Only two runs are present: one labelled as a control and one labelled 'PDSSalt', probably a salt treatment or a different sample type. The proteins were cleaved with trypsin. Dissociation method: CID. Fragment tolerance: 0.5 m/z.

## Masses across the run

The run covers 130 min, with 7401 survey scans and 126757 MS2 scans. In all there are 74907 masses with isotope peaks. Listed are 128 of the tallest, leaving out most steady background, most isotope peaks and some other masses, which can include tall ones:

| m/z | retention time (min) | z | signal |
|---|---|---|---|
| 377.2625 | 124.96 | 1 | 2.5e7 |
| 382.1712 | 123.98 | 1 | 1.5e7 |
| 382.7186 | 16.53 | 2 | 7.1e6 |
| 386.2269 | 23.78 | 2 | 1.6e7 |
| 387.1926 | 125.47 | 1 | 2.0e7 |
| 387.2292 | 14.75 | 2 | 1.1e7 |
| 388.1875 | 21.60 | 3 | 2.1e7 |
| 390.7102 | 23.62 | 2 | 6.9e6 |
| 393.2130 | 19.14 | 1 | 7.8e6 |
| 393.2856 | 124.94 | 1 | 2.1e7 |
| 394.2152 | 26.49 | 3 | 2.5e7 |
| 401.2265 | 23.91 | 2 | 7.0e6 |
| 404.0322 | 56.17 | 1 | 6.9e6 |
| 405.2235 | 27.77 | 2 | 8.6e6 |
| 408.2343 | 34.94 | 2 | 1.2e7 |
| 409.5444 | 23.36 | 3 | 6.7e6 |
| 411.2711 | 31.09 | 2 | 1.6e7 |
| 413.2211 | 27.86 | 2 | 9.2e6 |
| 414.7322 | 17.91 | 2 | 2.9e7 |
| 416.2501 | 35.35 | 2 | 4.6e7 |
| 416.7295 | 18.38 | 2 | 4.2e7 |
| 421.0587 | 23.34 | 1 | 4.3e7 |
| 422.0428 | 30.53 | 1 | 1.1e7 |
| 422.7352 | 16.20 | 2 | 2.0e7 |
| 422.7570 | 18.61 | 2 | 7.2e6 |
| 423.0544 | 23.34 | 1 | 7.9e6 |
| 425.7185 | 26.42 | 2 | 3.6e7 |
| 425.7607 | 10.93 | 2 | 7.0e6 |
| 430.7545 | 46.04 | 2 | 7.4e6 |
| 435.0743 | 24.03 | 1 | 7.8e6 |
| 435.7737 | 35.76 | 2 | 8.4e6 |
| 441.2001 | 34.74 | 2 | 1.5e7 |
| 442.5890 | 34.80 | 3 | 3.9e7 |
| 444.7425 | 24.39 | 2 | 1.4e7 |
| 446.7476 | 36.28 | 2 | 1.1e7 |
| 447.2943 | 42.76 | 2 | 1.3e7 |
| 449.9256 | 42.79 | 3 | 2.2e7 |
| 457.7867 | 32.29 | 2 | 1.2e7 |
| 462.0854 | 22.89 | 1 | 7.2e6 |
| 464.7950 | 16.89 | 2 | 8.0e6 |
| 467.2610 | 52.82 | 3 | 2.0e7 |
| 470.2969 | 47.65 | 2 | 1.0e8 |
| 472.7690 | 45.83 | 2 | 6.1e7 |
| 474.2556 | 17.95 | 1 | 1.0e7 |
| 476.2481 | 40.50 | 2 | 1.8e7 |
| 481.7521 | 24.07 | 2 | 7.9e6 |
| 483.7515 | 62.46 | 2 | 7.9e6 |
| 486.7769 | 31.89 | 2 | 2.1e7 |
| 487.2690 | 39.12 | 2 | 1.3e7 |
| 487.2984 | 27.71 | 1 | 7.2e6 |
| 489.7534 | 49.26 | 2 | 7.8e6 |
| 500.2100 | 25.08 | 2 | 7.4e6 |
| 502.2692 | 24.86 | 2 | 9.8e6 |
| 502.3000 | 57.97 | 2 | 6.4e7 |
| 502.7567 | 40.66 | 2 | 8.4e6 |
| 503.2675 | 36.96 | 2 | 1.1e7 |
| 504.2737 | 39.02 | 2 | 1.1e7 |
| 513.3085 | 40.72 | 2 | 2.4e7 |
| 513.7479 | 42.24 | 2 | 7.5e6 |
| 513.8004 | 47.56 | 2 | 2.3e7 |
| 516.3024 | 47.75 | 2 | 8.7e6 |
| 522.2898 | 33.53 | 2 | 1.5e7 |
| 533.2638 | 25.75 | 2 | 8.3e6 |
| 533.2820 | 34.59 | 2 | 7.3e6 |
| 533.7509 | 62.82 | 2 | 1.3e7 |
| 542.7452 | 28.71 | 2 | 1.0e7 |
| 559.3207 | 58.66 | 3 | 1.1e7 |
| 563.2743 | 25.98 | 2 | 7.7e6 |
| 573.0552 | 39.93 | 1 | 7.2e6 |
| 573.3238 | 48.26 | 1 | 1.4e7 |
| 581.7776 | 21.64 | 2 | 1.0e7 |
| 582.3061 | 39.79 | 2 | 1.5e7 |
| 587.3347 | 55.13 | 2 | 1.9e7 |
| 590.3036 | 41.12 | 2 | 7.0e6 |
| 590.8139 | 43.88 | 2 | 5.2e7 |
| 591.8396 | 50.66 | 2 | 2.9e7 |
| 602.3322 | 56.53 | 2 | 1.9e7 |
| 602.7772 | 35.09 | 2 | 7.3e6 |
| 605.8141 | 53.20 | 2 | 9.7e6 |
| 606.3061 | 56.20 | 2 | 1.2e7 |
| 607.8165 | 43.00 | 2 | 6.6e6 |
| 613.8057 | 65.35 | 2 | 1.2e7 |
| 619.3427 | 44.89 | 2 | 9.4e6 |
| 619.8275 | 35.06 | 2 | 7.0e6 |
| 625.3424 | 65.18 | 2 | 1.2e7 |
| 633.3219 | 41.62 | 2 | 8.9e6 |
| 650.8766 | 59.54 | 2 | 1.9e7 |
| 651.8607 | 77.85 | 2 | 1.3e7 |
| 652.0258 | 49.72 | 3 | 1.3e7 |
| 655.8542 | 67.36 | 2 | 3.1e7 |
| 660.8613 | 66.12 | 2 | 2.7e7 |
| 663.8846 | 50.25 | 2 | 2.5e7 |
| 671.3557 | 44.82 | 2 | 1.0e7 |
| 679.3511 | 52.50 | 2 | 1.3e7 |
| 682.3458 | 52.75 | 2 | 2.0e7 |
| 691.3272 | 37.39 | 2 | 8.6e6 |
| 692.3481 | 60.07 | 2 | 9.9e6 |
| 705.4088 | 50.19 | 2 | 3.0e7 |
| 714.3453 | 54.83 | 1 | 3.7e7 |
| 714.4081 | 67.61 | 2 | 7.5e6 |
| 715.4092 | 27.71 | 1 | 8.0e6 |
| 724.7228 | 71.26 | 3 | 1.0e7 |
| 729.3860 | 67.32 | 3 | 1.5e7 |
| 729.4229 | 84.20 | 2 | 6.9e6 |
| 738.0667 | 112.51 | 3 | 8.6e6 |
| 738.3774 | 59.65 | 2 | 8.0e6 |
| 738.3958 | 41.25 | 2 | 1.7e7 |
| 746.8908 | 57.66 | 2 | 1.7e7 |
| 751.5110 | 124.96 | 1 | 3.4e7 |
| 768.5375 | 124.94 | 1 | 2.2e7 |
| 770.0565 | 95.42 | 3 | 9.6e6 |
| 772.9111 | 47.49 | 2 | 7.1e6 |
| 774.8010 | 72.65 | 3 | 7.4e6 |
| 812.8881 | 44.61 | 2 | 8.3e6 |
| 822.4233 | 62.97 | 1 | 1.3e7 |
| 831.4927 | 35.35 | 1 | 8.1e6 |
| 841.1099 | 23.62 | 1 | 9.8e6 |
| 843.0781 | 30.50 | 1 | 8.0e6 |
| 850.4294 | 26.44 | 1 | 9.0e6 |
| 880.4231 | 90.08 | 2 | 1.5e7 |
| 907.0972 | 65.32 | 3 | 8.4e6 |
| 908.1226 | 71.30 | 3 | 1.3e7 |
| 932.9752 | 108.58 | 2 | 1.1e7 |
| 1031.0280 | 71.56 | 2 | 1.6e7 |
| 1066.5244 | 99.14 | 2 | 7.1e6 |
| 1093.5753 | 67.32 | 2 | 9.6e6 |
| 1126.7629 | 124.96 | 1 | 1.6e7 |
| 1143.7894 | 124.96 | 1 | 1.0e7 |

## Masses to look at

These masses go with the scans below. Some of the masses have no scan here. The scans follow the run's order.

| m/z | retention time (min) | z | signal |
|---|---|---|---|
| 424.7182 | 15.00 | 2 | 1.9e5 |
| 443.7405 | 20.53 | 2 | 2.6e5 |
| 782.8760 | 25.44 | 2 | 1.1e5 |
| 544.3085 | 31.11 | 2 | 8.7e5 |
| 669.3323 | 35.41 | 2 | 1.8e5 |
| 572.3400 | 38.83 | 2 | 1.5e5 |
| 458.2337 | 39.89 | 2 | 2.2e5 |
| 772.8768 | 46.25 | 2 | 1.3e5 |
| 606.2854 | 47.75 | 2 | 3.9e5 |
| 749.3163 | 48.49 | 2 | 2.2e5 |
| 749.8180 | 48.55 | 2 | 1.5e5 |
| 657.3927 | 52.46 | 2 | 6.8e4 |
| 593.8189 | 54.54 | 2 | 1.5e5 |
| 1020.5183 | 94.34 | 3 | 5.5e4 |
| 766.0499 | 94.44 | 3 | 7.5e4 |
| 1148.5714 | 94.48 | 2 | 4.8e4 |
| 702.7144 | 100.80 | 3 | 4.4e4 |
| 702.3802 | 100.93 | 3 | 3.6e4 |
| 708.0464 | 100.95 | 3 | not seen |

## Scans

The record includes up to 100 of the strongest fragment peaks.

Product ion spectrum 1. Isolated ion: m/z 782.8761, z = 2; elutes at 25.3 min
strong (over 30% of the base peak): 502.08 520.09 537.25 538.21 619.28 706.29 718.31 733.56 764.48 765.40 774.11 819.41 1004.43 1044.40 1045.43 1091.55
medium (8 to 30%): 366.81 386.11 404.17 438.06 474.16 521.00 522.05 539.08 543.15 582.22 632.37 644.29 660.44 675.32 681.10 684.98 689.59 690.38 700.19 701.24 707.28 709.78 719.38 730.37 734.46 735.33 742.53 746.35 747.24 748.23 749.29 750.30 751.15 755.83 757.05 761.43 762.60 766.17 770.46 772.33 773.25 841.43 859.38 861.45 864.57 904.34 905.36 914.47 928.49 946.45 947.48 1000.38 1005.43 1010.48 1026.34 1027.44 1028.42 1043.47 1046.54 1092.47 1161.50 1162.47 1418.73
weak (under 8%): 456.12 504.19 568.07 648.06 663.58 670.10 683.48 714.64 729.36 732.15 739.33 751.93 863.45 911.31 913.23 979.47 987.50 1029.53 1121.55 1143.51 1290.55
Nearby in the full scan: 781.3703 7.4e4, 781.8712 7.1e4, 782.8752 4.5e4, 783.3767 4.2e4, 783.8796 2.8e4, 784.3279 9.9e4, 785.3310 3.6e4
Peptide: SVDTASGQLSSQEQK, probability 99%
Peak assignments:
* 404.17 = y3
* 619.28 = y5
* 706.29 = y6
* 819.41 = y7
* 947.48 = y8
* 1004.43 = y9
* 1091.55 = y10
* 1162.47 = y11
* 632.37 = y12(2+)
* 739.33 = y14(2+)
* 474.16 = b5
* 746.35 = b8
* 859.38 = b9
* 946.45 = b10
* 1161.50 = b12
* 1290.55 = b13
* 1418.73 = b14
* 987.50 = y9-NH3
* 456.12 = b5-H2O
* 543.15 = b6-H2O
* 729.36 = b8-NH3
* 841.43 = b9-H2O
* 928.49 = b10-H2O
* 1143.51 = b12-H2O
* 774.11 = precursor-H2O(2+)
* 707.28 = y6 13C
* 747.24 = b8 13C
* 1005.43 = y9 13C
* 1092.47 = y10 13C

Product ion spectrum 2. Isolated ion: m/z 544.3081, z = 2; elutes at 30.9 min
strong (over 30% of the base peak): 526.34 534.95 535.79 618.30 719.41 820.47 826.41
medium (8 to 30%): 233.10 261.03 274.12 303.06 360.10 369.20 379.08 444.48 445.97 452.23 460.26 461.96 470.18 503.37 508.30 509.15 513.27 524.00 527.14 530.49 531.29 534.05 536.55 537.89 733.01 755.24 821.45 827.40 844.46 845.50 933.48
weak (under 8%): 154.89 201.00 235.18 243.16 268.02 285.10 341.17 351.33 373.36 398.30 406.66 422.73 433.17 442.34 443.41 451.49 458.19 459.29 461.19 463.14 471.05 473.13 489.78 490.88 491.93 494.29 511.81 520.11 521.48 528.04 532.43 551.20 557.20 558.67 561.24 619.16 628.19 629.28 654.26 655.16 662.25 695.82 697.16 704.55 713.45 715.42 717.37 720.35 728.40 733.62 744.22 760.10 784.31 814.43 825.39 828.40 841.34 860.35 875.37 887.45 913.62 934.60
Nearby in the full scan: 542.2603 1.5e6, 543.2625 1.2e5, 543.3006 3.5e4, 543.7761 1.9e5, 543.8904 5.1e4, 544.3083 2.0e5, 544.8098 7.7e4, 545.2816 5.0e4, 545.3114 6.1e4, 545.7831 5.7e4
Peptide: GPITTSASVVR, probability 99%
Peak assignments:
* 274.12 = y2
* 373.36 = y3
* 460.26 = y4
* 531.29 = y5
* 618.30 = y6
* 719.41 = y7
* 360.10 = y7(2+)
* 820.47 = y8
* 933.48 = y9
* 369.20 = b4
* 470.18 = b5
* 557.20 = b6
* 715.42 = b8
* 814.43 = b9
* 913.62 = b10
* 513.27 = y5-H2O
* 452.23 = b5-H2O
* 341.17 = a4
* 534.95 = precursor-H2O(2+)
* 471.05 = b5 13C
* 532.43 = y5 13C
* 619.16 = y6 13C
* 720.35 = y7 13C
* 821.45 = y8 13C
* 934.60 = y9 13C

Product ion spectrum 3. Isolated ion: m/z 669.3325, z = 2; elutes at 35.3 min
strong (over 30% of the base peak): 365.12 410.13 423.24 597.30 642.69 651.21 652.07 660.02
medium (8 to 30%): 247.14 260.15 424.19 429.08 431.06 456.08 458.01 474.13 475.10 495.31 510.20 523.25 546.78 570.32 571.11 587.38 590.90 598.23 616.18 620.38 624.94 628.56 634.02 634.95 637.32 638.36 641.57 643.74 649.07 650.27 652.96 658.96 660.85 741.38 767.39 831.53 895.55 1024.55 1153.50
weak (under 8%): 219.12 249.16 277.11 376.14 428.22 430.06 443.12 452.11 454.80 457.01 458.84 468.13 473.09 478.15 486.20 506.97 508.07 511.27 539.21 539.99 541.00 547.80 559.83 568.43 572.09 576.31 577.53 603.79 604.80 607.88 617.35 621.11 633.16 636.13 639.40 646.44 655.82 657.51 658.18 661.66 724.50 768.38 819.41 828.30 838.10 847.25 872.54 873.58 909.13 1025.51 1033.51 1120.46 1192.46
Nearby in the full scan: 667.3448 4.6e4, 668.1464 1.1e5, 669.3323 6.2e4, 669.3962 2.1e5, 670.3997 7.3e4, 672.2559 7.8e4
Peptide: LAEEQVASYEAK, probability 99%
Peak assignments:
* 510.20 = y4
* 597.30 = y5
* 767.39 = y7
* 895.55 = y8
* 1024.55 = y9
* 1153.50 = y10
* 443.12 = b4
* 741.38 = b7
* 1120.46 = b10
* 650.27 = y6-H2O
* 660.02 = precursor-H2O(2+)
* 511.27 = y4 13C
* 598.23 = y5 13C
* 768.38 = y7 13C
* 1025.51 = y9 13C

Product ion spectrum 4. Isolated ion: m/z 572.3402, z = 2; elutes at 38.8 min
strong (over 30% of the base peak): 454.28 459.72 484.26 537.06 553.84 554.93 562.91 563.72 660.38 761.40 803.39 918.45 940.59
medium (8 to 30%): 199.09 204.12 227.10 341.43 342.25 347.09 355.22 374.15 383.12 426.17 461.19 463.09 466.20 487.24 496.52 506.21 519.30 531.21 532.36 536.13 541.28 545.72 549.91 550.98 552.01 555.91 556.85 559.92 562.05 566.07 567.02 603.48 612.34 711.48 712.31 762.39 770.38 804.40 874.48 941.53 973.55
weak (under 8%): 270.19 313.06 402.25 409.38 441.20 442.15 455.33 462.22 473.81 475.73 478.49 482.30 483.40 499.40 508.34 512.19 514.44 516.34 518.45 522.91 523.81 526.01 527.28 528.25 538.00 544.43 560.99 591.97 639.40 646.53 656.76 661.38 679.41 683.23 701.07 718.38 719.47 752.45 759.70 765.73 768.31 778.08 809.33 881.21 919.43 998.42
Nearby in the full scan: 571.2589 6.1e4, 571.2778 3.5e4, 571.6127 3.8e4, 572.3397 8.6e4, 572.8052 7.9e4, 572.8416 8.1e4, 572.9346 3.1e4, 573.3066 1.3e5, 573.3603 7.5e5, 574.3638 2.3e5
Peptide: VAVITGAASGIGK, probability 99%
Peak assignments:
* 204.12 = y2
* 374.15 = y4
* 461.19 = y5
* 532.36 = y6
* 603.48 = y7
* 660.38 = y8
* 761.40 = y9
* 874.48 = y10
* 973.55 = y11
* 487.24 = y11(2+)
* 270.19 = b3
* 383.12 = b4
* 484.26 = b5
* 541.28 = b6
* 612.34 = b7
* 770.38 = b9
* 940.59 = b11
* 466.20 = b5-H2O
* 752.45 = b9-H2O
* 355.22 = a4
* 661.38 = y8 13C
* 762.39 = y9 13C
* 941.53 = b11 13C

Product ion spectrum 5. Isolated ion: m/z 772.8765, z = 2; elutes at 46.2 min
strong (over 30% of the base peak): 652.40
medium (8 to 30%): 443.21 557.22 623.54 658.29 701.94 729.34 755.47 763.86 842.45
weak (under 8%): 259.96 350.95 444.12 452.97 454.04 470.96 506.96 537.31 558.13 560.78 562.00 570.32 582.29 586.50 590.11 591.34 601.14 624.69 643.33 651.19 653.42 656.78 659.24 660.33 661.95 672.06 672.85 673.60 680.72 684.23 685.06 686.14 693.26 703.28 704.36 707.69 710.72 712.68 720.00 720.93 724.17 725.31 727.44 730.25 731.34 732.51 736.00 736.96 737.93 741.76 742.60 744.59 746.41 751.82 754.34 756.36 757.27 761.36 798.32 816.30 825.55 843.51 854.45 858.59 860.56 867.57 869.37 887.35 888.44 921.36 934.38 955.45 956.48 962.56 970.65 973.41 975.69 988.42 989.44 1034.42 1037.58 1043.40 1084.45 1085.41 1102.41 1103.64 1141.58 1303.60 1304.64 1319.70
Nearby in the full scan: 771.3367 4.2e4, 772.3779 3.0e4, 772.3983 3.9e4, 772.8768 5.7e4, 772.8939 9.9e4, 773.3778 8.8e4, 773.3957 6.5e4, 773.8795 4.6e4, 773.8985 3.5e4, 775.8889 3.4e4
Peptide: GC(cam)DASVLLATNPGGGR, probability 99%
Peak assignments:
* 443.21 = y5
* 557.22 = y6
* 658.29 = y7
* 729.34 = y8
* 842.45 = y9
* 955.45 = y10
* 703.28 = b7
* 816.30 = b8
* 887.35 = b9
* 988.42 = b10
* 1102.41 = b11
* 798.32 = b8-H2O
* 869.37 = b9-H2O
* 1084.45 = b11-H2O
* 763.86 = precursor-H2O(2+)
* 444.12 = y5 13C
* 558.13 = y6 13C
* 659.24 = y7 13C
* 704.36 = b7 13C
* 730.25 = y8 13C
* 843.51 = y9 13C
* 888.44 = b9 13C
* 956.48 = y10 13C
* 989.44 = b10 13C

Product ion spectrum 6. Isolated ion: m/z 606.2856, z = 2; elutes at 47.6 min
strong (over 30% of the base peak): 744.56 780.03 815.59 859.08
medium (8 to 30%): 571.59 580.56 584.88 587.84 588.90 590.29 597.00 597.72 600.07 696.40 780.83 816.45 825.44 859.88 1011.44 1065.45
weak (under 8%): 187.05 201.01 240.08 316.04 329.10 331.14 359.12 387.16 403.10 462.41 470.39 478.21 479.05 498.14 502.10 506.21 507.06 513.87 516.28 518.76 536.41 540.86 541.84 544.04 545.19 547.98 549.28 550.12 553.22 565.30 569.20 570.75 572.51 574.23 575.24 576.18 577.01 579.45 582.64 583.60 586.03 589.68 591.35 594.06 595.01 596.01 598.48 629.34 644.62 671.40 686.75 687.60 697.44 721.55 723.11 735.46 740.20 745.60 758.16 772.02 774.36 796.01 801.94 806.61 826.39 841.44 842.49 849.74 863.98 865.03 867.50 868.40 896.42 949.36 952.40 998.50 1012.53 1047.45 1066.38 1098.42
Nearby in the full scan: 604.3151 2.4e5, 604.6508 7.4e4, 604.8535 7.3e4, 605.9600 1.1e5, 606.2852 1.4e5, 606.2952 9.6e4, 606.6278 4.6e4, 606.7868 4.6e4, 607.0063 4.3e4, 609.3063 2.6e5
Peptide: LSDAESMM(ox)ALK, probability 60% / LSDAESM(ox)MALK, probability 35%
Peak assignments for the first candidate:
* 331.14 = y3
* 478.21 = y4
* 696.40 = y6
* 825.44 = y7
* 896.42 = y8
* 1011.44 = y9
* 1098.42 = y10
* 387.16 = b4
* 516.28 = b5
* 952.40 = b9
* 1065.45 = b10
* 1047.45 = b10-H2O
* 697.44 = y6 13C
* 826.39 = y7 13C
* 1012.53 = y9 13C
* 1066.38 = b10 13C

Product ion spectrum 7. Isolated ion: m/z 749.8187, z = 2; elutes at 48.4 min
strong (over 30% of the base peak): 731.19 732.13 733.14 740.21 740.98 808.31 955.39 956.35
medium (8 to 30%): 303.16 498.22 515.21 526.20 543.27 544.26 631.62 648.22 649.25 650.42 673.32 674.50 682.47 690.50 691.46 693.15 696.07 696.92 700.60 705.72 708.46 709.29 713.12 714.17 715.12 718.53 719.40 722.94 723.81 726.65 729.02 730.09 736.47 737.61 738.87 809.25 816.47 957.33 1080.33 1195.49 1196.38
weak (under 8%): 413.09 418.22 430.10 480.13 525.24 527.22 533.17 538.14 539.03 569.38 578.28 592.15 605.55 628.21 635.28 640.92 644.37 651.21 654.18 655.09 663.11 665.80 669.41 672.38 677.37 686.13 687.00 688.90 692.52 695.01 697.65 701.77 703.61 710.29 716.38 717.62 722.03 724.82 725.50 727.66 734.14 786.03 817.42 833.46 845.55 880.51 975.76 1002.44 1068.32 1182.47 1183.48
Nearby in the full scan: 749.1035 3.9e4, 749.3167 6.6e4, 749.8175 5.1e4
Peptide: LSDNIFC(cam)DDDQR as its M+1 isotope, probability 99%
Peak assignments:
* 303.16 = y2
* 418.22 = y3
* 533.17 = y4
* 648.22 = y5
* 808.31 = y6
* 955.39 = y7
* 1182.47 = y9
* 430.10 = b4
* 543.27 = b5
* 1080.33 = b9
* 1195.49 = b10
* 413.09 = b4-NH3
* 525.24 = b5-H2O
* 672.38 = b6-H2O
* 673.32 = b6-NH3
* 515.21 = y4-H2O or a5
* 740.21 = precursor-H2O(2+)
* 544.26 = b5 13C
* 809.25 = y6 13C
* 956.35 = y7 13C

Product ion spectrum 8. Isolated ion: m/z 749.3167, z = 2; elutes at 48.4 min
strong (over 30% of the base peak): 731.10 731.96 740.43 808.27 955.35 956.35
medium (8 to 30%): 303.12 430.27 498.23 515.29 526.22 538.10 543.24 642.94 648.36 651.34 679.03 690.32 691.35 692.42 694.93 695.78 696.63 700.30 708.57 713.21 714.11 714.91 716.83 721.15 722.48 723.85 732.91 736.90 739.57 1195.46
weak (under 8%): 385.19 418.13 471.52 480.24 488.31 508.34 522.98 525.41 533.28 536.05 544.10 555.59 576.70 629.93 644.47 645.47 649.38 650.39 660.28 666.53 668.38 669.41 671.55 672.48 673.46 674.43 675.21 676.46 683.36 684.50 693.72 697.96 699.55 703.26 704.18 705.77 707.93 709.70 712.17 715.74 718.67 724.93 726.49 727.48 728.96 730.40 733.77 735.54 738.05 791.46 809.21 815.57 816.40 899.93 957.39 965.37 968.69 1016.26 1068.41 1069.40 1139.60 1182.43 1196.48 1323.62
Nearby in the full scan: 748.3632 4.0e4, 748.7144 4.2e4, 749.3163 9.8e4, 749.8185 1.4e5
Peptide: LSDNIFC(cam)DDDQR, probability 99%
Peak assignments:
* 303.12 = y2
* 418.13 = y3
* 533.28 = y4
* 648.36 = y5
* 808.27 = y6
* 955.35 = y7
* 1068.41 = y8
* 1182.43 = y9
* 430.27 = b4
* 543.24 = b5
* 690.32 = b6
* 965.37 = b8
* 1195.46 = b10
* 1323.62 = b11
* 526.22 = b5-NH3
* 515.29 = a5
* 740.43 = precursor-H2O(2+)
* 544.10 = b5 13C
* 809.21 = y6 13C
* 956.35 = y7 13C
* 1069.40 = y8 13C
* 1196.48 = b10 13C

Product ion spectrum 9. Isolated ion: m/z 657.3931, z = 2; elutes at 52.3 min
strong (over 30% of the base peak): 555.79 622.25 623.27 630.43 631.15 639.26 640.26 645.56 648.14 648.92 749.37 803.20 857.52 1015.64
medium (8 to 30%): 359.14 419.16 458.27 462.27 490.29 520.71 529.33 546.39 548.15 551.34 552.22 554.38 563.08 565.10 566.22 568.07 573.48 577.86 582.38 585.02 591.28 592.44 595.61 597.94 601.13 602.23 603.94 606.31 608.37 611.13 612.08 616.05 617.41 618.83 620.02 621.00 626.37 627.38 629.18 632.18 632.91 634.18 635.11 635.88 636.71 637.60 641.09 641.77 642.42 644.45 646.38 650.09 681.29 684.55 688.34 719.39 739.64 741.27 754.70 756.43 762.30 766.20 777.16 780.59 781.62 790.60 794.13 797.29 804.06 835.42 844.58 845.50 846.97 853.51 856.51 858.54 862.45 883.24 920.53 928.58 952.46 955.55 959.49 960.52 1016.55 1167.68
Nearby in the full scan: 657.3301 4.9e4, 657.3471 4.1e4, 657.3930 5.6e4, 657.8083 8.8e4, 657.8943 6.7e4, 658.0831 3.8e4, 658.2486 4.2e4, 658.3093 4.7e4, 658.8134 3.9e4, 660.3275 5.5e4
Peptide: LGGASATNIAVLVK, probability 99%
Peak assignments:
* 359.14 = y3
* 458.27 = y4
* 529.33 = y5
* 642.42 = y6
* 756.43 = y7
* 857.52 = y8
* 928.58 = y9
* 1015.64 = y10
* 856.51 = b10
* 955.55 = b11
* 1167.68 = b13
* 648.14 = precursor-H2O(2+)
* 858.54 = y8 13C
* 1016.55 = y10 13C

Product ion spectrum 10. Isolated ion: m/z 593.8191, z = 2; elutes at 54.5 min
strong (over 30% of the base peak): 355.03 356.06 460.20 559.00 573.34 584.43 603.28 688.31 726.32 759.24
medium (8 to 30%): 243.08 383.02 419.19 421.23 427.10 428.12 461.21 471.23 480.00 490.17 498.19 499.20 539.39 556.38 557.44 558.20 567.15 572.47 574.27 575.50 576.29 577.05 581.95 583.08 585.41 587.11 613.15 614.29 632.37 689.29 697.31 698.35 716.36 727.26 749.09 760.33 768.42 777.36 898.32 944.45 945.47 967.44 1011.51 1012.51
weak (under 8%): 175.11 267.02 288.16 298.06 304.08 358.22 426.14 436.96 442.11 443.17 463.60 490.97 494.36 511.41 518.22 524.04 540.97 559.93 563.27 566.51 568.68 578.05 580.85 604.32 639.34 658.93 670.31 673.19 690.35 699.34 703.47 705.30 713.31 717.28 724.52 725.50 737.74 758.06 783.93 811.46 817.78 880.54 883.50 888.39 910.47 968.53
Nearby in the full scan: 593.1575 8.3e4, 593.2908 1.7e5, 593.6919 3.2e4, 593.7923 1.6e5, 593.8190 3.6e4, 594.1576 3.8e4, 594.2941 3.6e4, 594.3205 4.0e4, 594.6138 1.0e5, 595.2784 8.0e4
Peptide: LEDLLLADER, probability 99%
Peak assignments:
* 175.11 = y1
* 304.08 = y2
* 419.19 = y3
* 490.17 = y4
* 603.28 = y5
* 716.36 = y6
* 944.45 = y8
* 243.08 = b2
* 358.22 = b3
* 471.23 = b4
* 697.31 = b6
* 768.42 = b7
* 883.50 = b8
* 811.46 = y7-H2O
* 443.17 = a4
* 604.32 = y5 13C
* 717.28 = y6 13C
* 945.47 = y8 13C

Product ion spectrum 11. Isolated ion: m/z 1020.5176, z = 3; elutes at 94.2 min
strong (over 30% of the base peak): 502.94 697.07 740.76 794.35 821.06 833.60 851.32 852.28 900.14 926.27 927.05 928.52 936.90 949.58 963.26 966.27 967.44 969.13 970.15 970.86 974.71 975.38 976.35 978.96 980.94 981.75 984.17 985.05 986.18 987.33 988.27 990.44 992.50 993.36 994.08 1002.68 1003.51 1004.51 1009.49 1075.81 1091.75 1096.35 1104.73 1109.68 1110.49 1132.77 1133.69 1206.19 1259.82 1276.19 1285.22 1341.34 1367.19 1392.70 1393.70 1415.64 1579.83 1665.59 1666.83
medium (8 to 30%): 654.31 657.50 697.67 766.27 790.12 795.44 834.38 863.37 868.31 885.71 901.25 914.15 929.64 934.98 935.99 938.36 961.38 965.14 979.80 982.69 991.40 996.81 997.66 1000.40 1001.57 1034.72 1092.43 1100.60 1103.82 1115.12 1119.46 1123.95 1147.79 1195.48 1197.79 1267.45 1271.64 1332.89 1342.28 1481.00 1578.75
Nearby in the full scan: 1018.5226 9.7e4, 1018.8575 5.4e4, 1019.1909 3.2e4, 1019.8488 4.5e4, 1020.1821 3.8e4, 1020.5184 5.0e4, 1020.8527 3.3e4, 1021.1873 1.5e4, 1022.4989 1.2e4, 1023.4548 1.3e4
Peptide: VLADTFFGPPDVGVYSPSVQNTLYLMAR as its M+2 isotope, probability 85%
Peak assignments:
* 1109.68 = y9
* 1392.70 = y12
* 900.14 = y16(2+)
* 949.58 = y17(2+)
* 1132.77 = y21(2+)
* 1206.19 = y22(2+)
* 794.35 = b7
* 851.32 = b8
* 1259.82 = b12
* 1415.64 = b14
* 1578.75 = b15
* 790.12 = b15(2+)
* 833.60 = b16(2+)
* 975.38 = b19(2+)
* 1096.35 = b21(2+)
* 1341.34 = b25(2+)
* 795.44 = b7 13C

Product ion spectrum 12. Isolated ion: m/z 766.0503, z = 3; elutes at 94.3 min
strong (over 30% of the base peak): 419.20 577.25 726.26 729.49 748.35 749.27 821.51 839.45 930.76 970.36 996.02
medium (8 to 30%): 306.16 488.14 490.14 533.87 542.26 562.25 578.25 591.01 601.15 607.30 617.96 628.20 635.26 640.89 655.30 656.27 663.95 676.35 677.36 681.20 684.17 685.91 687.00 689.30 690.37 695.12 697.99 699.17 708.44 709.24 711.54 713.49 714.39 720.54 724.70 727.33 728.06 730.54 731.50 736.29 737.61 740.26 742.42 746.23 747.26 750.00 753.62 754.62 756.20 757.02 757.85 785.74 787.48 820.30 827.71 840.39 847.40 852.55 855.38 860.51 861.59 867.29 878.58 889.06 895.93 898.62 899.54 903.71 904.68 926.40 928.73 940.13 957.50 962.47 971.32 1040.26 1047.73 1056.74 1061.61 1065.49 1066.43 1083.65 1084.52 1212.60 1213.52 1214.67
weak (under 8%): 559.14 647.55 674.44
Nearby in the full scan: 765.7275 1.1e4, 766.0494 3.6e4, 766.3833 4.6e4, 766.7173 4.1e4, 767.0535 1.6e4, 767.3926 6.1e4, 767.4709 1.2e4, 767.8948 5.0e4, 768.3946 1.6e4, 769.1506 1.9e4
Peptide: IADELLALSSAELDDYSALMR, probability 99%
Peak assignments:
* 306.16 = y2
* 419.20 = y3
* 490.14 = y4
* 577.25 = y5
* 740.26 = y6
* 855.38 = y7
* 970.36 = y8
* 1212.60 = y10
* 685.91 = y12(2+)
* 729.49 = y13(2+)
* 785.74 = y14(2+)
* 821.51 = y15(2+)
* 1056.74 = y19(2+)
* 542.26 = b5
* 655.30 = b6
* 726.26 = b7
* 839.45 = b8
* 926.40 = b9
* 1213.52 = b12
* 663.95 = b13(2+)
* 860.51 = b16(2+)
* 996.02 = b19(2+)
* 1061.61 = b20(2+)
* 559.14 = y5-H2O
* 1065.49 = y9-H2O
* 578.25 = y5 13C
* 656.27 = b6 13C
* 727.33 = b7 13C
* 840.39 = b8 13C
* 971.32 = y8 13C
* 1214.67 = b12 13C

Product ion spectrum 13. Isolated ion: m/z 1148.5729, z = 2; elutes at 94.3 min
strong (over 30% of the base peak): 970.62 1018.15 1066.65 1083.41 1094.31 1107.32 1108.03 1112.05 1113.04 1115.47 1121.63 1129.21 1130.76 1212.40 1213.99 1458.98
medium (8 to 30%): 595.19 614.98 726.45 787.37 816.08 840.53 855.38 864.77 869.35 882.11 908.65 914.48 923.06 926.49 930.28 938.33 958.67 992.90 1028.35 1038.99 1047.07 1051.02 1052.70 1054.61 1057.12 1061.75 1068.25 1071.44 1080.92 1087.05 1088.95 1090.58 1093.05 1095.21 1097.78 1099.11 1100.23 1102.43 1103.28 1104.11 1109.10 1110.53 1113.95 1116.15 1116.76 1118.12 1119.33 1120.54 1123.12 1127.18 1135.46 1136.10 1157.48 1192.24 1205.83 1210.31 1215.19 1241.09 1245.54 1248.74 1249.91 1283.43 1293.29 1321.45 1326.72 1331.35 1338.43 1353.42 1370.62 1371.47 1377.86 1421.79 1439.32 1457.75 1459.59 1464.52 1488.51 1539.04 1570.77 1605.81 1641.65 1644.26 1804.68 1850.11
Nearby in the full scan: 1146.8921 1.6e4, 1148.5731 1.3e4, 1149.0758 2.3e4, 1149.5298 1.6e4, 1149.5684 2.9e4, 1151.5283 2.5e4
The same neutral mass as scan 12, at another charge and at about the same time. The peaks in common include that scan's b7, b9, y7, y8 and y10.
Peptide: IADELLALSSAELDDYSALMR, probability 90%
Peak assignments:
* 855.38 = y7
* 970.62 = y8
* 1083.41 = y9
* 1212.40 = y10
* 1283.43 = y11
* 1370.62 = y12
* 1457.75 = y13
* 1570.77 = y14
* 1641.65 = y15
* 726.45 = b7
* 926.49 = b9
* 1326.72 = b13
* 1066.65 = b11-H2O
* 1371.47 = y12 13C

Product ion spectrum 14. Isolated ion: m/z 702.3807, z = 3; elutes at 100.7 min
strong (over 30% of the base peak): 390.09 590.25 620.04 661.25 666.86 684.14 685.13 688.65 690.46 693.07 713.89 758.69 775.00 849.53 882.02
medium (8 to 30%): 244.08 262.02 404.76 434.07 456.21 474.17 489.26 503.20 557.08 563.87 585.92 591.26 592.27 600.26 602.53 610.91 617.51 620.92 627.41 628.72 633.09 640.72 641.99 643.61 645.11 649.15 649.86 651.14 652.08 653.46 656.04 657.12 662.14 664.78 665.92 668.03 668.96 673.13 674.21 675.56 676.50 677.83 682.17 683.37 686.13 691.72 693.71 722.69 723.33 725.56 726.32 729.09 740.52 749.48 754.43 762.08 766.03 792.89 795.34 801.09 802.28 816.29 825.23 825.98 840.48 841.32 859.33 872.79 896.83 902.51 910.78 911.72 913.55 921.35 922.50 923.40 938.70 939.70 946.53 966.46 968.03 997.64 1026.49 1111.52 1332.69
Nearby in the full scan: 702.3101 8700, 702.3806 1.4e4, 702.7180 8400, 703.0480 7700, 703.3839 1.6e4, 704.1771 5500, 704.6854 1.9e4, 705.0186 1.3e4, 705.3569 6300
Peptide: ASALLTVQTLMSDLASLQSR, probability 99%
Peak assignments:
* 262.02 = y2
* 390.09 = y3
* 503.20 = y4
* 590.25 = y5
* 661.25 = y6
* 610.91 = y11(2+)
* 725.56 = y13(2+)
* 775.00 = y14(2+)
* 882.02 = y16(2+)
* 938.70 = y17(2+)
* 456.21 = b5
* 758.69 = b15(2+)
* 922.50 = b18(2+)
* 244.08 = y2-H2O
* 713.89 = b14-H2O(2+)
* 849.53 = b17-H2O(2+)
* 591.26 = y5 13C
* 662.14 = y6 13C

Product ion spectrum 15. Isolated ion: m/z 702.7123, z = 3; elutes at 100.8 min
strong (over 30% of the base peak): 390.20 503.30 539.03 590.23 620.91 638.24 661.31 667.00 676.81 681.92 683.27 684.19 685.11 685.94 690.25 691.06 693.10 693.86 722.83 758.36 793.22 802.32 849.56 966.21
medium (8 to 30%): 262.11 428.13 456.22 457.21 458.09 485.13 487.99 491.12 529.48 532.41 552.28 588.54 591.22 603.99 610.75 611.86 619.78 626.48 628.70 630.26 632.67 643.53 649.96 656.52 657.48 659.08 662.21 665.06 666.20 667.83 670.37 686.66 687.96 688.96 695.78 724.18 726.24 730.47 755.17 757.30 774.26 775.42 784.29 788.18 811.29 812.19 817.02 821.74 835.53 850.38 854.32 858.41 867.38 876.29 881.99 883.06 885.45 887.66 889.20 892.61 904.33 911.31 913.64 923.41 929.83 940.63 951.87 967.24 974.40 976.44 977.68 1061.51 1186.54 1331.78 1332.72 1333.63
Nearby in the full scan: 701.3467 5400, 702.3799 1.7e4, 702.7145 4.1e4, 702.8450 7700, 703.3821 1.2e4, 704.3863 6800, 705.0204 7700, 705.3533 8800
Peptide: ASALLTVQTLMSDLASLQSR as its M+1 isotope, probability 99%
Peak assignments:
* 262.11 = y2
* 390.20 = y3
* 503.30 = y4
* 590.23 = y5
* 661.31 = y6
* 774.26 = y7
* 976.44 = y9
* 610.75 = y11(2+)
* 881.99 = y16(2+)
* 974.40 = y18(2+)
* 456.22 = b5
* 656.52 = b7
* 784.29 = b8
* 885.45 = b9
* 1331.78 = b13
* 722.83 = b14(2+)
* 758.36 = b15(2+)
* 802.32 = b16(2+)
* 858.41 = b17(2+)
* 966.21 = b19(2+)
* 867.38 = b9-H2O
* 849.56 = b17-H2O(2+)
* 591.22 = y5 13C
* 662.21 = y6 13C
* 1332.72 = b13 13C

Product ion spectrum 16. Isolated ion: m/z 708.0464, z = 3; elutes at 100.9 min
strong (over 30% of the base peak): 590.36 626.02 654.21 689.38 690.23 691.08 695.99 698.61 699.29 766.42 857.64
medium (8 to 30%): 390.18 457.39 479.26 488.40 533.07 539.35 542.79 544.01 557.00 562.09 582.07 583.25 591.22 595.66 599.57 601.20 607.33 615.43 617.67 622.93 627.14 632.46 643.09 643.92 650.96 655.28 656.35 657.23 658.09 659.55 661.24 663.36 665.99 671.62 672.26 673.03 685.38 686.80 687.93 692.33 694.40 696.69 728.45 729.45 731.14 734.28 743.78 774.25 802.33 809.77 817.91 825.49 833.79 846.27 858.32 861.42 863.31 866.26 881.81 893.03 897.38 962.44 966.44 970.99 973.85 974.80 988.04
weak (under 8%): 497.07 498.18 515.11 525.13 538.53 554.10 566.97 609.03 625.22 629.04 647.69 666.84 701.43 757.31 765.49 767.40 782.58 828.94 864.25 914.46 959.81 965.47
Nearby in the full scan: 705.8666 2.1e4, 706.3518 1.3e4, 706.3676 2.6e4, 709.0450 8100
Peptide: ASALLTVQTLM(ox)SDLASLQSR as its M+1 isotope, probability 65%
Peak assignments:
* 390.18 = y3
* 590.36 = y5
* 661.24 = y6
* 656.35 = b7
* 731.14 = b14(2+)
* 766.42 = b15(2+)
* 857.64 = b17-H2O(2+)
* 591.22 = y5 13C
* 657.23 = b7 13C

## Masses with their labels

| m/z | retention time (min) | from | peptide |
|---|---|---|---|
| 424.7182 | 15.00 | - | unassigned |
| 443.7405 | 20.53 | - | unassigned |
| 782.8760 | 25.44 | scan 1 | SVDTASGQLSSQEQK |
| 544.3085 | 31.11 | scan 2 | GPITTSASVVR |
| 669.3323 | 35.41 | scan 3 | LAEEQVASYEAK |
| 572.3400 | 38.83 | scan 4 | VAVITGAASGIGK |
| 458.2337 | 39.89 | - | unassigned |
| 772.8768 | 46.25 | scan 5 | GC(cam)DASVLLATNPGGGR |
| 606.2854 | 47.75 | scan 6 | LSDAESMM(ox)ALK (site uncertain) |
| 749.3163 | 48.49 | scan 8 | LSDNIFC(cam)DDDQR |
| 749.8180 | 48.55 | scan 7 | LSDNIFC(cam)DDDQR as its M+1 isotope |
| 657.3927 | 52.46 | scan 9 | LGGASATNIAVLVK |
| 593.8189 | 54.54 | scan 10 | LEDLLLADER |
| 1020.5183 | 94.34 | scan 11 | VLADTFFGPPDVGVYSPSVQNTLYLMAR as its M+2 isotope |
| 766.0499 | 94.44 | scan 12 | IADELLALSSAELDDYSALMR |
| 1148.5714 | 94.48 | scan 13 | IADELLALSSAELDDYSALMR |
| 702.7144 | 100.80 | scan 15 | ASALLTVQTLMSDLASLQSR as its M+1 isotope |
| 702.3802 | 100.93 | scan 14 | ASALLTVQTLMSDLASLQSR |
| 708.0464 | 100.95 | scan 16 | ASALLTVQTLM(ox)SDLASLQSR as its M+1 isotope (uncertain) |